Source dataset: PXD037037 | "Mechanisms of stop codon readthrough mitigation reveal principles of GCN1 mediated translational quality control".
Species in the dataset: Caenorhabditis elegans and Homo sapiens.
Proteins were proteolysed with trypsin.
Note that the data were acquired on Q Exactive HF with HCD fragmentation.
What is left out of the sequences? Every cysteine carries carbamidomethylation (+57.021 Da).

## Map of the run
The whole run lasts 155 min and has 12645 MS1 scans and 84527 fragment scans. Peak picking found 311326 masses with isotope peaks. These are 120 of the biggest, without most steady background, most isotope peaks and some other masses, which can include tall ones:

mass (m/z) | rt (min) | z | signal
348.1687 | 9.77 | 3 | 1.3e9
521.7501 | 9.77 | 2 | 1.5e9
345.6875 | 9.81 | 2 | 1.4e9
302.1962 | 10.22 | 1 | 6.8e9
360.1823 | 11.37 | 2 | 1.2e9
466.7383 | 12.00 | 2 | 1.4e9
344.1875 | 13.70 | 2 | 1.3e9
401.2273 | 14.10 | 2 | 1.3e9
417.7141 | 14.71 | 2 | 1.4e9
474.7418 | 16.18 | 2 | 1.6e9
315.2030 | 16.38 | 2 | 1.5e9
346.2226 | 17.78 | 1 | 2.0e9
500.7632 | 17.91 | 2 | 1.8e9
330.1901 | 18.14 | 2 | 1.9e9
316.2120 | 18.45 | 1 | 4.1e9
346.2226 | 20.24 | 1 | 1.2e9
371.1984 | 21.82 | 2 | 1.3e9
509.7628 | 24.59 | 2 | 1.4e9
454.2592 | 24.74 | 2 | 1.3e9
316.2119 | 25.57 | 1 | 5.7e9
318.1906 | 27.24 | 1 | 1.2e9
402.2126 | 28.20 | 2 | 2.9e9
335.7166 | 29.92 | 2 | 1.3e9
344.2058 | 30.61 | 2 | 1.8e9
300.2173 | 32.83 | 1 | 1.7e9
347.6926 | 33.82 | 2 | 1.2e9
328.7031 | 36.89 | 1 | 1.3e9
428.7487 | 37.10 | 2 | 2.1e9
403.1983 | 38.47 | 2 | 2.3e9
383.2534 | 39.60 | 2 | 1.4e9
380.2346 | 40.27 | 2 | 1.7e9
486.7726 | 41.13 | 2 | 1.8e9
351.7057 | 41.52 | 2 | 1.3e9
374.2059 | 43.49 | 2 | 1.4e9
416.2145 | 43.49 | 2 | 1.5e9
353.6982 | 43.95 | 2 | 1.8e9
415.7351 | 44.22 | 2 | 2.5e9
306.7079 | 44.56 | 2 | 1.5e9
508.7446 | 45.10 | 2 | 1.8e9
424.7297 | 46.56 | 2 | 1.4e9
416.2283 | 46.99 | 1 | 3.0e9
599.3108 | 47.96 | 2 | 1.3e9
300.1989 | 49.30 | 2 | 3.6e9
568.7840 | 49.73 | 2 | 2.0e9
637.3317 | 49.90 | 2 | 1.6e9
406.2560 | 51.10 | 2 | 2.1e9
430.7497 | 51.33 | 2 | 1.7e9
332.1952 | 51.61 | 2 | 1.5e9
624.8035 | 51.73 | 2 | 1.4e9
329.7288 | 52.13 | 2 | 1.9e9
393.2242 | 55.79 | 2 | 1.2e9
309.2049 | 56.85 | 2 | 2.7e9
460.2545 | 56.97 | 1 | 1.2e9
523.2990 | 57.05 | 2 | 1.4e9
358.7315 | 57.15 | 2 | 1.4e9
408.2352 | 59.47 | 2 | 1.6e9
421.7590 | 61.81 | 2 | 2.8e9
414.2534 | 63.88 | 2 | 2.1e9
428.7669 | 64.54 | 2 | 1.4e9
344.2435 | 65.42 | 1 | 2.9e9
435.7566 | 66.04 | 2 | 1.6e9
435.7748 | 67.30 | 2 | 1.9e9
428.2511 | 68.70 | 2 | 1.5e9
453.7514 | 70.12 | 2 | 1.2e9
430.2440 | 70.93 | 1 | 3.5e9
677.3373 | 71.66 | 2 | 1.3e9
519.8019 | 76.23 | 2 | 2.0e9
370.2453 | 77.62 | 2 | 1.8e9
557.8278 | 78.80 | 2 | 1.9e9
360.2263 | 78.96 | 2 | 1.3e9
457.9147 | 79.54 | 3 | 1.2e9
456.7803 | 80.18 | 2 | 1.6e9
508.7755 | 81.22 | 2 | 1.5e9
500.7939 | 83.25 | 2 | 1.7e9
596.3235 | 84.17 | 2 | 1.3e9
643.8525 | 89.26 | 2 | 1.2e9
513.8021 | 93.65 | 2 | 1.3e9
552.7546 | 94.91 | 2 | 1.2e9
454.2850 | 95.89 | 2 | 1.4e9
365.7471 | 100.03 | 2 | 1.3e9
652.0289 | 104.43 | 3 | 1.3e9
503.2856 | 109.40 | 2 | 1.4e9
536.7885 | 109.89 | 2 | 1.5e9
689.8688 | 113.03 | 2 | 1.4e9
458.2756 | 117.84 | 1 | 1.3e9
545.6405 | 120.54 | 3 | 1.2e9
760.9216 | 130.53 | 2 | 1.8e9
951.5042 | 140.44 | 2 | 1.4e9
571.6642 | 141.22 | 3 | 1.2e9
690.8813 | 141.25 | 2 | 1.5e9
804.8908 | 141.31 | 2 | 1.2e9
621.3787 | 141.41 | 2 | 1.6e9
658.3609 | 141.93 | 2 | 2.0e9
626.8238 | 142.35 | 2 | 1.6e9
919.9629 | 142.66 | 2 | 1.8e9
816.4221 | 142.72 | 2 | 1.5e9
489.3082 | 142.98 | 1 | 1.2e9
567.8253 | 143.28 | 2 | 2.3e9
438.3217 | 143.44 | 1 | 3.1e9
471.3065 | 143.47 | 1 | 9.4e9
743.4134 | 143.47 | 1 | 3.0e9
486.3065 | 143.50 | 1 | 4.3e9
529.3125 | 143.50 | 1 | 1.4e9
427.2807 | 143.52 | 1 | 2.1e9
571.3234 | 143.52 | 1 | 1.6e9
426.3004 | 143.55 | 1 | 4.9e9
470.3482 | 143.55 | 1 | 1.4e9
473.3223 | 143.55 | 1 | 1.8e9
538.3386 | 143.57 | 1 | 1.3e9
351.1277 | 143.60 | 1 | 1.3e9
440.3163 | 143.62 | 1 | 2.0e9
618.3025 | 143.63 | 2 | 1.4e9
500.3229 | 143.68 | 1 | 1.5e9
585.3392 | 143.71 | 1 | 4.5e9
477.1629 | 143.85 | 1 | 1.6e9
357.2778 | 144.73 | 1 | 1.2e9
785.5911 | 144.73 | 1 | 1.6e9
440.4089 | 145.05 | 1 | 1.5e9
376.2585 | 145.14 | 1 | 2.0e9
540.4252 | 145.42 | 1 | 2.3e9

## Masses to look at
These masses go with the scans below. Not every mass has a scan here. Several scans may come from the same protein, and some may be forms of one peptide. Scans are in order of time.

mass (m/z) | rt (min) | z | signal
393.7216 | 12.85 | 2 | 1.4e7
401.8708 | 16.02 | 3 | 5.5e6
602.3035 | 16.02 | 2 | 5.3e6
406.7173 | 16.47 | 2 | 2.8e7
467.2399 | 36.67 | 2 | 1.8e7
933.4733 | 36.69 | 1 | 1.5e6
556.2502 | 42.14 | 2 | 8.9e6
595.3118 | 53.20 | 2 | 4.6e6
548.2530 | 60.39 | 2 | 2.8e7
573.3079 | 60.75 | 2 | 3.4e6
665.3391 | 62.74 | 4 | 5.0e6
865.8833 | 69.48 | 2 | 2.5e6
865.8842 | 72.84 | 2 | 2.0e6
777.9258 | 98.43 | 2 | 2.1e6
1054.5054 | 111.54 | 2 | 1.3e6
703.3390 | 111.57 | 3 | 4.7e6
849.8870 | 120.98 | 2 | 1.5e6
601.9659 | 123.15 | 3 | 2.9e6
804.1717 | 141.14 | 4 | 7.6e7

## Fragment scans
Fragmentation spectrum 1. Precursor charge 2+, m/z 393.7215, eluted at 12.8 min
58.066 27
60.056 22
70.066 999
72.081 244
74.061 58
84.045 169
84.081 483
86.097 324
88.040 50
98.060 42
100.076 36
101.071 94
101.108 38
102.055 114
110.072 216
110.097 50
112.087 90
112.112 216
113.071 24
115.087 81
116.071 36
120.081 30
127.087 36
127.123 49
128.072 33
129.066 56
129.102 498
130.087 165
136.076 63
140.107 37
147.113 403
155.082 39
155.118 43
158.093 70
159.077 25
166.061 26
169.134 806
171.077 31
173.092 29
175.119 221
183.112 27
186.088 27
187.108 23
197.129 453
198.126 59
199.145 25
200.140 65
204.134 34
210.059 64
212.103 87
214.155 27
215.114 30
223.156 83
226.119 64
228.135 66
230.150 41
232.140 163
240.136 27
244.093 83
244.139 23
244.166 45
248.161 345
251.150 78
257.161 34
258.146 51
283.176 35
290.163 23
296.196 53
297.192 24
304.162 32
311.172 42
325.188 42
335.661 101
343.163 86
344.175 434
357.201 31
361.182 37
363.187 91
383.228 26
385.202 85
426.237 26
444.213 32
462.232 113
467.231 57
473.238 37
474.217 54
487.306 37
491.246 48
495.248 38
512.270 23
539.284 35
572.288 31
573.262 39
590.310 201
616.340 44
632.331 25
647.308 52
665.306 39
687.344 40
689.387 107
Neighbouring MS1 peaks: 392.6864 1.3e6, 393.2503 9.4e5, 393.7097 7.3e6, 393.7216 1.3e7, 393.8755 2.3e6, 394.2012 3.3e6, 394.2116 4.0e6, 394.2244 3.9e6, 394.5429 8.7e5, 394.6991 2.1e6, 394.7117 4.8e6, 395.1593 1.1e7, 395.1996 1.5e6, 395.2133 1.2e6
Candidate sequences:
  PVVQDTK (99%)
Ion assignments:
ion	m/z
y(1)+	147.11
y(2)+	248.16
y(3)+	363.19
y(4)+	491.25
y(5)+	590.31
y(6)+	689.39
b(2)+	197.13
b(3)+	296.20
b(5)+	539.28
y(1)-H2O+	129.10
y(1)-NH3+	130.09
y(2)-H2O+	230.15
y(4)-H2O+	473.24
y(4)-NH3+	474.22
a(2)+	169.13
internal VV	199.15
internal VQ-CO	200.14
internal VQ	228.14
internal QD	244.09
internal VQD	343.16
imm. P	70.07
imm. V	72.08
imm. T	74.06
imm. Q-NH3	84.05
imm. K-NH3	84.08
imm. D	88.04
imm. Q	101.07
imm. K	101.11

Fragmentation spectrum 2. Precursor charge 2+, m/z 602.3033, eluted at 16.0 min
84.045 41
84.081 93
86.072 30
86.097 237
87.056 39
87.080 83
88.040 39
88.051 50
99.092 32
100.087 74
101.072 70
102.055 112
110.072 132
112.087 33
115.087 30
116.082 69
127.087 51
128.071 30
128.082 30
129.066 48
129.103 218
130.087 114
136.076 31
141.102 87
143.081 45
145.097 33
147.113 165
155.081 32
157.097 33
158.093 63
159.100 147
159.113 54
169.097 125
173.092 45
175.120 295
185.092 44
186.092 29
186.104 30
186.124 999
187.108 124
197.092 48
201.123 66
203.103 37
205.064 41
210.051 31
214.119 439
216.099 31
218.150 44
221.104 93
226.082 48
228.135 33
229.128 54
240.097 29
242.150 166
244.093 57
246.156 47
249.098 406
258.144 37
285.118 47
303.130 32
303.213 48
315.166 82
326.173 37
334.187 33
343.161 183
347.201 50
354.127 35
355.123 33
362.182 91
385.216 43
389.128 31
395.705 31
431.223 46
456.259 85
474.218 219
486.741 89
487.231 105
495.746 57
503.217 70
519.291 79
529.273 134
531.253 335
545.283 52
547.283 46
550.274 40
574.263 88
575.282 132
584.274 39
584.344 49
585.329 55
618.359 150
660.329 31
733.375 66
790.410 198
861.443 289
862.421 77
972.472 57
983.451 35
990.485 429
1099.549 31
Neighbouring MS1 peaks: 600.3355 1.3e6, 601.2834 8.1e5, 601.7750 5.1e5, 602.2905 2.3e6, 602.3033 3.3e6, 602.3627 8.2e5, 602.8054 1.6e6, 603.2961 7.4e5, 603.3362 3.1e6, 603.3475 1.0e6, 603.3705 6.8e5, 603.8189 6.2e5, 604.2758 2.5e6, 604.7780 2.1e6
Candidate sequences:
  NVEAGDVSERK (99%)
Ion assignments:
ion	m/z
y(1)+	147.11
y(2)+	303.21
y(4)+	519.29
y(5)+	618.36
y(6)+	733.38
y(7)+	790.41
y(7)++	395.71
y(8)+	861.44
y(8)++	431.22
y(9)+	990.49
y(9)++	495.75
y(10)++	545.28
b(2)+	214.12
b(3)+	343.16
y(1)-H2O+	129.10
y(1)-NH3+	130.09
y(9)-H2O+	972.47
y(9)-H2O++	486.74
y(9)-NH3++	487.23
b(2)-NH3+	197.09
a(1)+	87.06
a(2)+	186.12
a(3)+	315.17
internal AGD	244.09
imm. E-H2O	84.05
imm. K-NH3	84.08
imm. D	88.04
imm. E	102.06
imm. R-NH3	112.09

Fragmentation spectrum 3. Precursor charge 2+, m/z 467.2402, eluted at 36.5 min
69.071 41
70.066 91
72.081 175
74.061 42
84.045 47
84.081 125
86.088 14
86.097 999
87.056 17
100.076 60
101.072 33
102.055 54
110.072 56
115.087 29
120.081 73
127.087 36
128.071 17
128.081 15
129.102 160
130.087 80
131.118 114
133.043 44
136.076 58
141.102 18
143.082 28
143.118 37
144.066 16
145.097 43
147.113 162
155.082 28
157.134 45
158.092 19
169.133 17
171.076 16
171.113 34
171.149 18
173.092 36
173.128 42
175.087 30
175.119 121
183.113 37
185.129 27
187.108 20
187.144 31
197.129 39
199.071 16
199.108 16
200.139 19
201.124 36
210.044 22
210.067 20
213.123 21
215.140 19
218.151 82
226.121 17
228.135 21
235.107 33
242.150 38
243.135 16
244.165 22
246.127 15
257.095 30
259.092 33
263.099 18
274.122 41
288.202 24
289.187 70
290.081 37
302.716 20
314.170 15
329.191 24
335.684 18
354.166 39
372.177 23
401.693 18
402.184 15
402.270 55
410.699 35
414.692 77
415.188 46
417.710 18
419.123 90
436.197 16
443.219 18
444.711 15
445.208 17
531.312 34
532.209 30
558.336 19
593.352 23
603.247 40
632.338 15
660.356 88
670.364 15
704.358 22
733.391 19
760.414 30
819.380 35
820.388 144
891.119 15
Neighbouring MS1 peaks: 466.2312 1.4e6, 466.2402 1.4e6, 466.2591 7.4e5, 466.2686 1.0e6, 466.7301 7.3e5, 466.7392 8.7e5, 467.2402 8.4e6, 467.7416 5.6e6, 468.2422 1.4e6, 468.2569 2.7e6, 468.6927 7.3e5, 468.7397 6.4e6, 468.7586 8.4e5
Candidate sequences:
  ICEELAAK (99%)
Ion assignments:
ion	m/z
y(1)+	147.11
y(2)+	218.15
y(3)+	289.19
y(4)+	402.27
y(5)+	531.31
y(6)+	660.36
y(7)+	820.39
y(7)++	410.70
b(2)+	274.12
b(4)+	532.21
y(1)-H2O+	129.10
y(1)-NH3+	130.09
y(2)-H2O+	200.14
y(2)-NH3+	201.12
y(7)-H2O++	401.69
y(7)-NH3++	402.18
a(2)+	246.13
internal ELA	314.17
internal EEL-H2O	354.17
internal EEL	372.18
internal CEE	419.12
imm. E-H2O	84.05
imm. K-NH3	84.08
imm. L/I	86.10
imm. E	102.06
imm. C(cam)	133.04

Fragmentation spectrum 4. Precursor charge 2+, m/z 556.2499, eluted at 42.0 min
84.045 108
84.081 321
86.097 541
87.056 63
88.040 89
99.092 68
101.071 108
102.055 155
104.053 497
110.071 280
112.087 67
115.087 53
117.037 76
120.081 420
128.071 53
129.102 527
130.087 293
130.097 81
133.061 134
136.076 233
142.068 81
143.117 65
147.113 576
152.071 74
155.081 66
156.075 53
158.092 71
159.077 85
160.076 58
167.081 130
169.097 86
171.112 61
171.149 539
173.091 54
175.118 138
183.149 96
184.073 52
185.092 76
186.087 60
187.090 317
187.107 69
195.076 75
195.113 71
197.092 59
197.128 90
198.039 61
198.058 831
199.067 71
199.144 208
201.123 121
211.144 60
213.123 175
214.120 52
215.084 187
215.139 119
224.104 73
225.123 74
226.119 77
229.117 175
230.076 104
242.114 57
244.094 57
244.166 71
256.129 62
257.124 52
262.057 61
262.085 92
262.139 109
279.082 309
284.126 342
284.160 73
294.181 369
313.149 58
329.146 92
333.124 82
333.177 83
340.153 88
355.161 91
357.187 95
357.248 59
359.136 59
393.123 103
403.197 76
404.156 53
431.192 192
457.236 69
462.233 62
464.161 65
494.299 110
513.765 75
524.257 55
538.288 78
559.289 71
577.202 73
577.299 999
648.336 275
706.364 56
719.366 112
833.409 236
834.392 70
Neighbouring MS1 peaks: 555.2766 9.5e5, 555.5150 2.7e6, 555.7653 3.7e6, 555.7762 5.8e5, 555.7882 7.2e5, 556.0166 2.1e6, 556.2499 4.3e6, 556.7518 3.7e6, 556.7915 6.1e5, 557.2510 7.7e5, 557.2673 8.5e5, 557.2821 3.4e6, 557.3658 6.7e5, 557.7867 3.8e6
Candidate sequences:
  MM[Oxidation]NAAPGEFK (55%)
  M[Oxidation]MNAAPGEFK (45%)
Positional isomers that this scan does not fully resolve.
Ion assignments (best match):
ion	m/z
y(1)+	147.11
y(2)+	294.18
y(5)+	577.30
y(6)+	648.34
y(7)+	719.37
y(8)+	833.41
b(2)+	279.08
b(3)+	393.12
b(4)+	464.16
y(1)-H2O+	129.10
y(1)-NH3+	130.09
y(4)-H2O+	462.23
y(5)-H2O+	559.29
b(2)-CH4SO+	215.08
internal APG	226.12
internal NAA	257.12
internal APGE	355.16
internal M[Oxidation]NAA	404.16
internal PGEF	431.19
imm. E-H2O	84.05
imm. K-NH3	84.08
imm. N	87.06
imm. E	102.06
imm. M	104.05
imm. F	120.08

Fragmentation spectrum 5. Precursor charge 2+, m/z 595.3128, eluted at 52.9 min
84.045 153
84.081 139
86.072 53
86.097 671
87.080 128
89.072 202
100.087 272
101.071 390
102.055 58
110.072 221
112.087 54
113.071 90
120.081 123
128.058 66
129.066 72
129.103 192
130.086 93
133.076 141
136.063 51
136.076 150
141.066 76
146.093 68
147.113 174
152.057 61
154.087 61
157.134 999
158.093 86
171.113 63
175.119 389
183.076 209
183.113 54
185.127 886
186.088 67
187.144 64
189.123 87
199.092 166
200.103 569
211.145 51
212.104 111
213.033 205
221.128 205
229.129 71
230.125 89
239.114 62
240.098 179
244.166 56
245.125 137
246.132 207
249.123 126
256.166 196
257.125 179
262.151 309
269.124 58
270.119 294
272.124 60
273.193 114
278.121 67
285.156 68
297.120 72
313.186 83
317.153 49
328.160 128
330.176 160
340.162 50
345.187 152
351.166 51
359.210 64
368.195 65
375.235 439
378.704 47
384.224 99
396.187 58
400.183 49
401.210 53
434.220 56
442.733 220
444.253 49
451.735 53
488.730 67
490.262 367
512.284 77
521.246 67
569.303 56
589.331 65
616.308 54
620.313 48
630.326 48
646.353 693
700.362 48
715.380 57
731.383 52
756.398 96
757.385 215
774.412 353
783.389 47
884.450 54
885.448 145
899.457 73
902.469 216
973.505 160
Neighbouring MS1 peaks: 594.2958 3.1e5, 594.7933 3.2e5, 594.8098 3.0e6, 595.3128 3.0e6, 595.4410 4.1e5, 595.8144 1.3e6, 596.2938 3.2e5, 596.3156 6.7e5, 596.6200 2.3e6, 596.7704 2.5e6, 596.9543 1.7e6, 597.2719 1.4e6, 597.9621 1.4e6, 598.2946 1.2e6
Candidate sequences: none found

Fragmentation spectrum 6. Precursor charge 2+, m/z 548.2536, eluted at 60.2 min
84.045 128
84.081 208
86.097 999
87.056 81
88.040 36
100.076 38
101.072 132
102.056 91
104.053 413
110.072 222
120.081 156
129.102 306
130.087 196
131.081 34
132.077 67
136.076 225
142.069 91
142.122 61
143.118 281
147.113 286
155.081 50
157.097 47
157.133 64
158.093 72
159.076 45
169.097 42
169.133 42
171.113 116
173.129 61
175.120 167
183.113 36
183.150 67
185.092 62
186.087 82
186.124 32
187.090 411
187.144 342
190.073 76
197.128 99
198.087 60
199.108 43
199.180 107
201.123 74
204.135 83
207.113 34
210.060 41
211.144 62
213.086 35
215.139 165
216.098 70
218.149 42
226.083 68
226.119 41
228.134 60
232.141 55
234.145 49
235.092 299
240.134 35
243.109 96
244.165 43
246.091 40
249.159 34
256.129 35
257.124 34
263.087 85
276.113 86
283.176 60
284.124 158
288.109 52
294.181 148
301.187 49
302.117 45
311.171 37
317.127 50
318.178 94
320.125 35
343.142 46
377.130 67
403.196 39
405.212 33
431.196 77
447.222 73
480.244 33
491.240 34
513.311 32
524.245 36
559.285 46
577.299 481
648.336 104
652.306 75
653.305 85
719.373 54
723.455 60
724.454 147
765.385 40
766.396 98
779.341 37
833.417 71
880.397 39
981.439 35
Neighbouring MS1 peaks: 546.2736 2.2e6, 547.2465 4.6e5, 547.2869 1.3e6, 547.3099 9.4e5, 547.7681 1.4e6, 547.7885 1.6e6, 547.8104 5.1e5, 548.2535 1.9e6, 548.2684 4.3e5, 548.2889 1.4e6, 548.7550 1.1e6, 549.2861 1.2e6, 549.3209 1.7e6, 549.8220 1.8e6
Candidate sequences:
  MMNAAPGEFK (99%)
Ion assignments:
ion	m/z
y(1)+	147.11
y(2)+	294.18
y(4)+	480.24
y(5)+	577.30
y(6)+	648.34
y(7)+	719.37
y(8)+	833.42
b(2)+	263.09
b(3)+	377.13
y(1)-H2O+	129.10
y(1)-NH3+	130.09
y(3)-H2O+	405.21
y(5)-H2O+	559.29
a(2)+	235.09
internal APG	226.12
internal AAP	240.13
internal NAA	257.12
internal PGE	284.12
internal MNA	317.13
imm. E-H2O	84.05
imm. K-NH3	84.08
imm. N	87.06
imm. E	102.06
imm. M	104.05
imm. F	120.08

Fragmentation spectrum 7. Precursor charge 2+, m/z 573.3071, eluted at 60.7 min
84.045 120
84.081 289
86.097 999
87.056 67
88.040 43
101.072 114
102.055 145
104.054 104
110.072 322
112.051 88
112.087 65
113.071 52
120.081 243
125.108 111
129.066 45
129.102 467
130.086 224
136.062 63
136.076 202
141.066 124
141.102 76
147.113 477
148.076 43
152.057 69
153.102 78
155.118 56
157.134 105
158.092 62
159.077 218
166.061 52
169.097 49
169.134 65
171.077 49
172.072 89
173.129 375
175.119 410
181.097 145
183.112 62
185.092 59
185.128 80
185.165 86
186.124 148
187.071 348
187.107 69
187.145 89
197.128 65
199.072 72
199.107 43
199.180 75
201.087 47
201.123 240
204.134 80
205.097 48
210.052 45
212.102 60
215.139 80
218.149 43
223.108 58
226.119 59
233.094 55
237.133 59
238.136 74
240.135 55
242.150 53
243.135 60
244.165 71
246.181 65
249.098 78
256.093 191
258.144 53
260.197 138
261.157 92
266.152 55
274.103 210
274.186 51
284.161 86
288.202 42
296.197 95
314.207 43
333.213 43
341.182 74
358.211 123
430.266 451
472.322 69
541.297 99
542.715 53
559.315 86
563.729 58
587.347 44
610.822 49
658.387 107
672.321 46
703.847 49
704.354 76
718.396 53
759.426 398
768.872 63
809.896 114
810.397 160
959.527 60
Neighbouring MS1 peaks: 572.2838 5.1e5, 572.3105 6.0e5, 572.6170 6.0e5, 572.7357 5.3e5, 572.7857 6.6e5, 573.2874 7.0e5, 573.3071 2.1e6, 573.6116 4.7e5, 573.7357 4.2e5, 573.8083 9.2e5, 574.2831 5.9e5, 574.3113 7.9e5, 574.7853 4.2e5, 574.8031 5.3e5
Candidate sequences:
  GESITVEPSVK (99%)
Ion assignments:
ion	m/z
y(1)+	147.11
y(2)+	246.18
y(3)+	333.21
y(4)+	430.27
y(7)+	759.43
b(2)+	187.07
b(3)+	274.10
y(1)-H2O+	129.10
y(1)-NH3+	130.09
y(5)-H2O+	541.30
b(3)-H2O+	256.09
a(2)+	159.08
internal PSV-H2O	266.15
internal PSV	284.16
internal ITV-H2O	296.20
internal ITV	314.21
imm. E-H2O	84.05
imm. K-NH3	84.08
imm. L/I	86.10
imm. E	102.06

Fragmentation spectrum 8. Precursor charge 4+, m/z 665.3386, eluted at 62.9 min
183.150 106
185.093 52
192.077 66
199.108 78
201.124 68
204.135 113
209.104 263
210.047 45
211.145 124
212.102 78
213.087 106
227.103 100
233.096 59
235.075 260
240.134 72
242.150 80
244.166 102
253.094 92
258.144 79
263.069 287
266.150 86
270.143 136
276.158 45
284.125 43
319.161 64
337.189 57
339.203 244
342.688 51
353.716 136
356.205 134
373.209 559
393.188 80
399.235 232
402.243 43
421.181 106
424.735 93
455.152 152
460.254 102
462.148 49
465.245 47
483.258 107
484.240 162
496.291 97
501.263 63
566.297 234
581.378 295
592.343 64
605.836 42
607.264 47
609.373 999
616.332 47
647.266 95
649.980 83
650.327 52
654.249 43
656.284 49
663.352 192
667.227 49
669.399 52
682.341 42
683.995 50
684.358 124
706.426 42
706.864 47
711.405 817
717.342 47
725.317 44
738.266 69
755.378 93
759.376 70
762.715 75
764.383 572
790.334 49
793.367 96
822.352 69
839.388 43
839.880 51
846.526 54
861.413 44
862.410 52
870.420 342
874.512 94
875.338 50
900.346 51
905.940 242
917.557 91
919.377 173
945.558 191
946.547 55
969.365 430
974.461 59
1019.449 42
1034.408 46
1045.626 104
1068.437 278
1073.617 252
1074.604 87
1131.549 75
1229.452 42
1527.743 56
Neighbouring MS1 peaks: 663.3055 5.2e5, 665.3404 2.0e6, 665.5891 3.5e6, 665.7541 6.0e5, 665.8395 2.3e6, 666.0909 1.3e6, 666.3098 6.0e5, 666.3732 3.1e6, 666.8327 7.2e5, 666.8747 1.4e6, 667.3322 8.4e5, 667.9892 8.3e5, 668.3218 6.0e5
Candidate sequences:
  RIEPLPPAAQHDSDPDAHPIQPEK (99%)
Ion assignments:
ion	m/z
y(2)+	276.16
y(3)+	373.21
y(4)+	501.26
y(6)+	711.41
y(6)++	356.21
y(7)++	424.74
y(8)++	460.25
y(10)++	566.30
y(14)++	793.37
y(19)+++	684.00
b(3)+	399.24
b(4)+	496.29
b(5)+	609.37
b(6)+	706.43
b(6)++	353.72
b(7)++	402.24
b(8)+	874.51
b(9)+	945.56
b(10)+	1073.62
b(11)++	605.84
b(12)++	663.35
b(13)++	706.86
b(14)+	1527.74
b(14)++	764.38
b(16)++	870.42
b(17)++	905.94
b(18)++	974.46
b(18)+++	649.98
b(19)+++	682.34
b(21)+++	762.72
y(2)-H2O+	258.14
y(4)-H2O+	483.26
y(4)-NH3+	484.24
b(4)-NH3++	240.13
b(5)-NH3+	592.34
b(14)-H2O++	755.38
b(16)-H2O++	861.41
a(5)+	581.38
a(8)+	846.53
a(9)+	917.56
internal PL-CO	183.15
internal DP-CO	185.09
internal EP-CO	199.11
internal AH	209.10
internal PL	211.15
internal DP	213.09
internal EP	227.10
internal IQ	242.15
internal HD	253.09
internal PPA	266.15
internal PDA	284.13
internal PPAA	337.19
internal PIQ	339.20
internal PDAH	421.18
internal HDSD	455.15
internal PPAAQ	465.25

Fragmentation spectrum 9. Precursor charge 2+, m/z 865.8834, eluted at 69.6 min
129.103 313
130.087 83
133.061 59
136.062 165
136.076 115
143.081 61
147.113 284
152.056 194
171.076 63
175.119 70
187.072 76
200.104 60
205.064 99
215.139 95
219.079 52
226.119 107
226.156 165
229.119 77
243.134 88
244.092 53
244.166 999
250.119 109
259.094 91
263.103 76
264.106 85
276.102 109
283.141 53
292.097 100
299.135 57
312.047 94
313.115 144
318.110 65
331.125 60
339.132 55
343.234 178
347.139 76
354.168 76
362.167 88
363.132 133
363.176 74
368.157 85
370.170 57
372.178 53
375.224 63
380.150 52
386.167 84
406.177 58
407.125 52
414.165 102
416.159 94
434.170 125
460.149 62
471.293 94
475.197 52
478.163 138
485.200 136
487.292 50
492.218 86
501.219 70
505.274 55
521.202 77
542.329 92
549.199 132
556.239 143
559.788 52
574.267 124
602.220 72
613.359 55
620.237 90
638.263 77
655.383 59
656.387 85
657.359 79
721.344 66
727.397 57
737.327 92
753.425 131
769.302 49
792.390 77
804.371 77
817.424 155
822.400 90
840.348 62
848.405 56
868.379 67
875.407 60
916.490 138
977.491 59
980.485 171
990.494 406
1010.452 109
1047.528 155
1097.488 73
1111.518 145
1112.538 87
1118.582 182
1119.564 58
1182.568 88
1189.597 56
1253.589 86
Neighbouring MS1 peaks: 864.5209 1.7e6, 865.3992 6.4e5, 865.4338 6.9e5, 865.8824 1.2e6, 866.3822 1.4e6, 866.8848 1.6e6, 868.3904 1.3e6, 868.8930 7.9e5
Candidate sequences:
  ADSGM[Oxidation]AAMYGM[Oxidation]AAQVPK (99%)
Ion assignments:
ion	m/z
y(1)+	147.11
y(2)+	244.17
y(3)+	343.23
y(4)+	471.29
y(5)+	542.33
y(6)+	613.36
y(8)+	817.42
y(9)+	980.49
y(10)+	1111.52
y(11)+	1182.57
y(12)+	1253.59
b(2)+	187.07
b(4)+	331.13
b(5)+	478.16
b(6)+	549.20
b(7)+	620.24
y(1)-H2O+	129.10
y(1)-NH3+	130.09
y(2)-H2O+	226.16
y(8)-CH4SO+	753.43
y(9)-CH4SO+	916.49
y(10)-CH4SO+	1047.53
y(12)-CH4SO+	1189.60
b(4)-H2O+	313.12
b(5)-CH4SO+	414.17
b(5)-H2O+	460.15
b(6)-CH4SO+	485.20
b(7)-CH4SO+	556.24
b(7)-H2O+	602.22
a(6)+	521.20
internal GM[Oxidation]A	276.10
internal SGM[Oxidation]	292.10
internal GM[Oxidation]AA	347.14
internal SGM[Oxidation]A	363.13
internal DSGM[Oxidation]	407.13
imm. Y	136.08

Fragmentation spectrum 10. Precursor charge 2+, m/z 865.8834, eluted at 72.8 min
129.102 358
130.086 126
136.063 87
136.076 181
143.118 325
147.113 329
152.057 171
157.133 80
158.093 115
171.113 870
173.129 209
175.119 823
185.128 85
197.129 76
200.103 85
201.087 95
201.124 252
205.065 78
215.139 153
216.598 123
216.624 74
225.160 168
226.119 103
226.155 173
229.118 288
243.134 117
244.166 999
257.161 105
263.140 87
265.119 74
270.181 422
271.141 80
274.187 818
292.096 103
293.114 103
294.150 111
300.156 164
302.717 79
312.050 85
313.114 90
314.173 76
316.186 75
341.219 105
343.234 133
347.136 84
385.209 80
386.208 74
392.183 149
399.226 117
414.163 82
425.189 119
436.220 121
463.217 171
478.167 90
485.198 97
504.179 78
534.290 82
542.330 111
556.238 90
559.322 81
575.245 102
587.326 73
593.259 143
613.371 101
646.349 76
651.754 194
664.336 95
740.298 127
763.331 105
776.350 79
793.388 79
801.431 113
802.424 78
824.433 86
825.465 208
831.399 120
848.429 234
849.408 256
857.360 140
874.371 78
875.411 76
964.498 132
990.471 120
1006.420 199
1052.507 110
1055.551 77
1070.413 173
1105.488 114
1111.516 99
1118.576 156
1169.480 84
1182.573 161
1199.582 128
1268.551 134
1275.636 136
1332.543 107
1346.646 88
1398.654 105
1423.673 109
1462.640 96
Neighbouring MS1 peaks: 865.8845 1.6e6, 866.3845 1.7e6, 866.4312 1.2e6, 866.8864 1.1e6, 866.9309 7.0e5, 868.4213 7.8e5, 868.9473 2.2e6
The same precursor as scan 9, but 3 min later. A modification may sit on another residue here, which would move the fragments between the two sites. Shared peaks include that scan's b(5)+, y(1)+, y(2)+, y(3)+, y(5)+, y(6)+, y(10)+ and y(11)+.
Candidate sequences:
  ADSGM[Oxidation]AAM[Oxidation]YGMAAQVPK (99%)
Ion assignments:
ion	m/z
y(1)+	147.11
y(2)+	244.17
y(3)+	343.23
y(5)+	542.33
y(6)+	613.37
y(8)+	801.43
y(9)+	964.50
y(10)+	1111.52
y(11)+	1182.57
b(5)+	478.17
y(1)-H2O+	129.10
y(1)-NH3+	130.09
y(2)-H2O+	226.16
b(4)-H2O+	313.11
b(5)-CH4SO+	414.16
b(6)-CH4SO+	485.20
b(7)-CH4SO+	556.24
precursor-NH3++	857.36
imm. Y	136.08

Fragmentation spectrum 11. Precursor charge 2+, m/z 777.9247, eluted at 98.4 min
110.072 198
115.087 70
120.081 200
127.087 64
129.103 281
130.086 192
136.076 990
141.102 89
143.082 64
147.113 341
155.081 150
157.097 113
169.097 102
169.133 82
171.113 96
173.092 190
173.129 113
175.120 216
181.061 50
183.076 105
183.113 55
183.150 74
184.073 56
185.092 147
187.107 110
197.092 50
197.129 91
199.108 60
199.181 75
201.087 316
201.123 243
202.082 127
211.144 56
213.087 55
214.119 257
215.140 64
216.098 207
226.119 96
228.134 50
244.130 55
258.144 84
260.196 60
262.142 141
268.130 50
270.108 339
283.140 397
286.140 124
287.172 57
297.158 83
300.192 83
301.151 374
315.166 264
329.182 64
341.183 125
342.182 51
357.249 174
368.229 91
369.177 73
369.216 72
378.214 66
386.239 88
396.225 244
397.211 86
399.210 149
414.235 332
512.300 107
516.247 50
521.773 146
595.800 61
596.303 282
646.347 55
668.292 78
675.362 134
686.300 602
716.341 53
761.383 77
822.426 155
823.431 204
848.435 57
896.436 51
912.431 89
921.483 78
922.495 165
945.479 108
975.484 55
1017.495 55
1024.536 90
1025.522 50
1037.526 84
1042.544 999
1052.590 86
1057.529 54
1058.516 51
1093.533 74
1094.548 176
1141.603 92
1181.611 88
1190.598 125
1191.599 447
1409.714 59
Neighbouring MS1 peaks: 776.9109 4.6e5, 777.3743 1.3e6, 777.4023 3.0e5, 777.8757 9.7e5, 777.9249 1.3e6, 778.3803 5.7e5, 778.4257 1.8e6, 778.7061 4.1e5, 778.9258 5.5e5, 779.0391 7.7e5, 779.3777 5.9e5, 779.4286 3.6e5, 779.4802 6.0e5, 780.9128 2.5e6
Candidate sequences:
  VNSLVPPSTSTDPLK (99%)
Ion assignments:
ion	m/z
y(1)+	147.11
y(2)+	260.20
y(3)+	357.25
y(8)+	848.44
y(9)+	945.48
y(10)+	1042.54
y(10)++	521.77
y(11)+	1141.60
b(2)+	214.12
b(3)+	301.15
b(4)+	414.24
y(1)-H2O+	129.10
y(1)-NH3+	130.09
y(10)-H2O+	1024.54
y(10)-NH3+	1025.52
b(2)-NH3+	197.09
b(3)-H2O+	283.14
b(4)-H2O+	396.23
b(4)-NH3+	397.21
a(4)+	386.24
internal PST-H2O	268.13
internal PST	286.14
internal NSL-H2O	297.16
internal SLV	300.19
internal NSL	315.17

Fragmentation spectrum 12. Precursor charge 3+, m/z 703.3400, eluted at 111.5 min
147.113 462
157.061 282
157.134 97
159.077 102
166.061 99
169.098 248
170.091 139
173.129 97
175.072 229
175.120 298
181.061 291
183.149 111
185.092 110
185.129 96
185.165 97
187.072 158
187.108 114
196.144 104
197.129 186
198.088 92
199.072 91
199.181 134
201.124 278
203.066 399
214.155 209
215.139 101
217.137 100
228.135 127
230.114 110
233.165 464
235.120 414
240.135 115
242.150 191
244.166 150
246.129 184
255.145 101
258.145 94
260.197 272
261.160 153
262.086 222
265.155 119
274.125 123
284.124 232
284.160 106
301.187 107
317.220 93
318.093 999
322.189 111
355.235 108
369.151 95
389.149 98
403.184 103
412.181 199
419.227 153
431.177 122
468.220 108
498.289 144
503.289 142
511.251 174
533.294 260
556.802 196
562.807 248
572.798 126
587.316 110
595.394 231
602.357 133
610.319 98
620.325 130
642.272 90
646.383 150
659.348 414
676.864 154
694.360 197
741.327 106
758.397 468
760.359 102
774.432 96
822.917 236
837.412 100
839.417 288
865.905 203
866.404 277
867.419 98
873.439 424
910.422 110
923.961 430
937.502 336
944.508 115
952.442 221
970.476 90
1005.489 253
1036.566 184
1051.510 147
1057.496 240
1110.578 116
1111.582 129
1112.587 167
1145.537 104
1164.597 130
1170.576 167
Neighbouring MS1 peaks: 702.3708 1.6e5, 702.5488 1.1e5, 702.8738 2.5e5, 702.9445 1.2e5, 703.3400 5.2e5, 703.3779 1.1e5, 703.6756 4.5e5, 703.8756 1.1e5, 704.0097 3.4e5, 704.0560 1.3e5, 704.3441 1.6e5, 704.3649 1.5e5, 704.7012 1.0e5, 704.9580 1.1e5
Candidate sequences:
  SDDLCLSSGHVYQIGSELK (99%)
Ion assignments:
ion	m/z
y(1)+	147.11
y(2)+	260.20
y(5)+	533.29
y(6)+	646.38
y(7)+	774.43
y(8)+	937.50
y(9)+	1036.57
y(10)++	587.32
y(12)++	659.35
y(15)++	839.42
b(2)+	203.07
b(3)+	318.09
b(4)+	431.18
y(5)-H2O++	258.15
a(2)+	175.07
a(4)+	403.18
internal SSGH	369.15
internal DLC	389.15

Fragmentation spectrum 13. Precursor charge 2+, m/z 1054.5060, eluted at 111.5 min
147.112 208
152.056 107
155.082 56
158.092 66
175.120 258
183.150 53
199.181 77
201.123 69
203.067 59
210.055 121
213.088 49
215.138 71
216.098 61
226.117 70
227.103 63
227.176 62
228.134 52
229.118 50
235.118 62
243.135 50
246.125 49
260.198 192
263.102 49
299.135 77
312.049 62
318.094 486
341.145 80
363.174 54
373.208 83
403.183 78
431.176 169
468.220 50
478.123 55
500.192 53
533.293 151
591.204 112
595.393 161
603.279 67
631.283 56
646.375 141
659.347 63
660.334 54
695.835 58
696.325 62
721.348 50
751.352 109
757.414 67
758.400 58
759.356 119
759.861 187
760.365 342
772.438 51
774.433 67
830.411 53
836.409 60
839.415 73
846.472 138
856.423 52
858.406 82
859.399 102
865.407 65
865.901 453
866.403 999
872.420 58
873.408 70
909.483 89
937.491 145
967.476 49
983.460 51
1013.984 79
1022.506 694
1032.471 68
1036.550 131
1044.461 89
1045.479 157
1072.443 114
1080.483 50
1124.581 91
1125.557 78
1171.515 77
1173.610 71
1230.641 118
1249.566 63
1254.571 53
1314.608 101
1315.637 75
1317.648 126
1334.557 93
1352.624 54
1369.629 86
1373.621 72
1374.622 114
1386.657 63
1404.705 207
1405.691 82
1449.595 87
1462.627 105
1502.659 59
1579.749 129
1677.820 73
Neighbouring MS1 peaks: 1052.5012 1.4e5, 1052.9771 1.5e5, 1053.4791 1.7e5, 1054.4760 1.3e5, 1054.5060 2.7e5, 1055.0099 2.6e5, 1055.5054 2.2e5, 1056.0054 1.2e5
The same neutral mass as scan 12, at another charge and at about the same time. Shared peaks include that scan's y(2)+, y(5)+, y(6)+, y(7)+, y(8)+, y(9)+, y(12)++ and y(15)++.
Candidate sequences:
  SDDLCLSSGHVYQIGSELK (99%)
Ion assignments:
ion	m/z
y(1)+	147.11
y(2)+	260.20
y(5)+	533.29
y(6)+	646.38
y(7)+	774.43
y(8)+	937.49
y(9)+	1036.55
y(10)+	1173.61
y(11)+	1230.64
y(12)++	659.35
y(13)+	1404.71
y(15)+	1677.82
y(15)++	839.42
b(2)+	203.07
b(3)+	318.09
b(4)+	431.18
b(5)+	591.20
b(10)+	1072.44
b(11)+	1171.52
b(12)+	1334.56
b(13)+	1462.63
y(7)-NH3+	757.41
y(15)-H2O++	830.41
a(4)+	403.18
precursor-H2O++	1045.48

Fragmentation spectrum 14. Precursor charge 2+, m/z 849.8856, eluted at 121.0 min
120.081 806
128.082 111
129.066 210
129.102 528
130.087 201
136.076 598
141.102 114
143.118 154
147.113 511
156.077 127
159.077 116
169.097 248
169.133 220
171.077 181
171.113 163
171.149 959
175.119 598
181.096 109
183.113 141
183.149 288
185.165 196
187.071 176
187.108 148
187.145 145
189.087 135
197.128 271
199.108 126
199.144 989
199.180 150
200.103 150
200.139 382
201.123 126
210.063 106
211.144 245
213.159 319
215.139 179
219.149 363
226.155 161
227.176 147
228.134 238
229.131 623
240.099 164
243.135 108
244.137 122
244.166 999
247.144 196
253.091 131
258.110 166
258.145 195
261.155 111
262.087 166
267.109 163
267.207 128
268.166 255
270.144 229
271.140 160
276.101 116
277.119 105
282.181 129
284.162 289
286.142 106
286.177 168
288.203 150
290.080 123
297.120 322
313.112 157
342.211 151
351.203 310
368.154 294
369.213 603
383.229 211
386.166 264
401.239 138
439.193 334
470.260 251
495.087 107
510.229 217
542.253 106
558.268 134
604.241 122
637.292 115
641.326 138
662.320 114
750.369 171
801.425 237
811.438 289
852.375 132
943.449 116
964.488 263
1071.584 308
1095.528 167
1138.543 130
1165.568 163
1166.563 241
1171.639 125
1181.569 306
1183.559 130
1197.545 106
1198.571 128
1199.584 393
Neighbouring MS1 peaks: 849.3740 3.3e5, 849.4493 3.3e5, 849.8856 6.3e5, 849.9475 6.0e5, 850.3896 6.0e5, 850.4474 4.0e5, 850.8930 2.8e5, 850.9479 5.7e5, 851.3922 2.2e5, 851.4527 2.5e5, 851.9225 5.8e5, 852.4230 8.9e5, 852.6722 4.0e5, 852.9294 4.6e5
Against scan 9, this peptide measures about 32.00 Da lighter. Recurring here: scan 9's b(2)+, y(1)+ and y(2)+.
Candidate sequences:
  ADSGMAAMYGMAAQVPK (90%)
Ion assignments:
ion	m/z
y(1)+	147.11
y(2)+	244.17
y(8)+	801.43
y(9)+	964.49
y(10)+	1095.53
y(11)+	1166.56
b(2)+	187.07
b(7)+	604.24
y(1)-H2O+	129.10
y(1)-NH3+	130.09
y(2)-H2O+	226.16
b(4)-H2O+	313.11
a(2)+	159.08
imm. Y	136.08

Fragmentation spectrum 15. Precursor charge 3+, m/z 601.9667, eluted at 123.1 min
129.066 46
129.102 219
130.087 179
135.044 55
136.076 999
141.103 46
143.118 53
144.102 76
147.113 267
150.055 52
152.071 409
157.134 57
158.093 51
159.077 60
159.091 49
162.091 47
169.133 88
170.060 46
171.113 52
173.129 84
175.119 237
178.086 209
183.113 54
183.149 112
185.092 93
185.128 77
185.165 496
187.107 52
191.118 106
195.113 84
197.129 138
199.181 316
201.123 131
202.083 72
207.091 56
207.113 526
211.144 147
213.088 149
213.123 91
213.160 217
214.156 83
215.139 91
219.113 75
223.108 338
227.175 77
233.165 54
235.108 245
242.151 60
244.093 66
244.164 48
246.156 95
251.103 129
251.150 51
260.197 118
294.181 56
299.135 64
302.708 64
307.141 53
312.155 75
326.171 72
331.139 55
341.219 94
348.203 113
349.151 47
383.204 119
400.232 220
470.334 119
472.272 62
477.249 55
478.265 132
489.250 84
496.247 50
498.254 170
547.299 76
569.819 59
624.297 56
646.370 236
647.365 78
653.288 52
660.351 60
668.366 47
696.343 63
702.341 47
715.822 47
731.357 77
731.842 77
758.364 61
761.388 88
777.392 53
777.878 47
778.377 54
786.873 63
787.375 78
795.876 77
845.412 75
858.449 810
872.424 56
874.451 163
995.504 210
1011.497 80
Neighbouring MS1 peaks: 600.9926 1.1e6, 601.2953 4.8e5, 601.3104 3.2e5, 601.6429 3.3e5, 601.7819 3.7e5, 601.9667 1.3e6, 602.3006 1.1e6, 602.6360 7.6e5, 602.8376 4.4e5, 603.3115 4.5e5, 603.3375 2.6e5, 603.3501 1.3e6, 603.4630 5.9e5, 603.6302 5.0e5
Candidate sequences: unassigned

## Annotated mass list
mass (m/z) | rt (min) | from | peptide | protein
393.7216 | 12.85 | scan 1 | PVVQDTK | Uncharacterized protein (O01800)
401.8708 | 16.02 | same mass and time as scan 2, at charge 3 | NVEAGDVSERK | gly-3
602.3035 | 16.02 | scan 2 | NVEAGDVSERK | gly-3
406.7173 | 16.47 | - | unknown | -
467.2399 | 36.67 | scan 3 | ICEELAAK | spl-1
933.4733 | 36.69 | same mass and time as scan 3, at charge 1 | ICEELAAK | spl-1
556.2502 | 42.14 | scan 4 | MM[Oxidation]NAAPGEFK (site uncertain) | slc-25a10
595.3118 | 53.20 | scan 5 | unknown | -
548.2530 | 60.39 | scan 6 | MMNAAPGEFK | slc-25a10
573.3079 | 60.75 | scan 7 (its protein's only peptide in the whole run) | GESITVEPSVK | lpd-2 (rests on one peptide)
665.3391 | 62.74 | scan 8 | RIEPLPPAAQHDSDPDAHPIQPEK | gly-3
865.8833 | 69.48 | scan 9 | ADSGM[Oxidation]AAMYGM[Oxidation]AAQVPK | spl-1
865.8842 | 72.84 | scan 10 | ADSGM[Oxidation]AAM[Oxidation]YGMAAQVPK | spl-1
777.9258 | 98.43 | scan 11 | VNSLVPPSTSTDPLK | Uncharacterized protein (O01800)
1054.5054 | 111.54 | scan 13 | SDDLCLSSGHVYQIGSELK | gly-3
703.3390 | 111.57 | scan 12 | SDDLCLSSGHVYQIGSELK | gly-3
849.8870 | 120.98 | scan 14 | ADSGMAAMYGMAAQVPK | spl-1
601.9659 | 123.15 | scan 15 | unknown | -
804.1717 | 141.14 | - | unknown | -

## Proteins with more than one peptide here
- Scans 1 and 11: 2 peptides of Uncharacterized protein (CELE_F53G12.8, O01800). These scans cover residues 58-72 and 99-105 of its 177 residues.
- Scans 2, 8, 12 and 13: 3 peptides of Polypeptide N-acetylgalactosaminyltransferase 3 (gly-3, P34678). These scans cover residues 56-79, 444-454 and 532-550 of its 612 residues.
- Scans 3, 9, 10 and 14: 2 peptides of Sphingosine-1-phosphate lyase (spl-1, Q9Y194). These scans cover residues 501-508 and 513-529 of its 552 residues.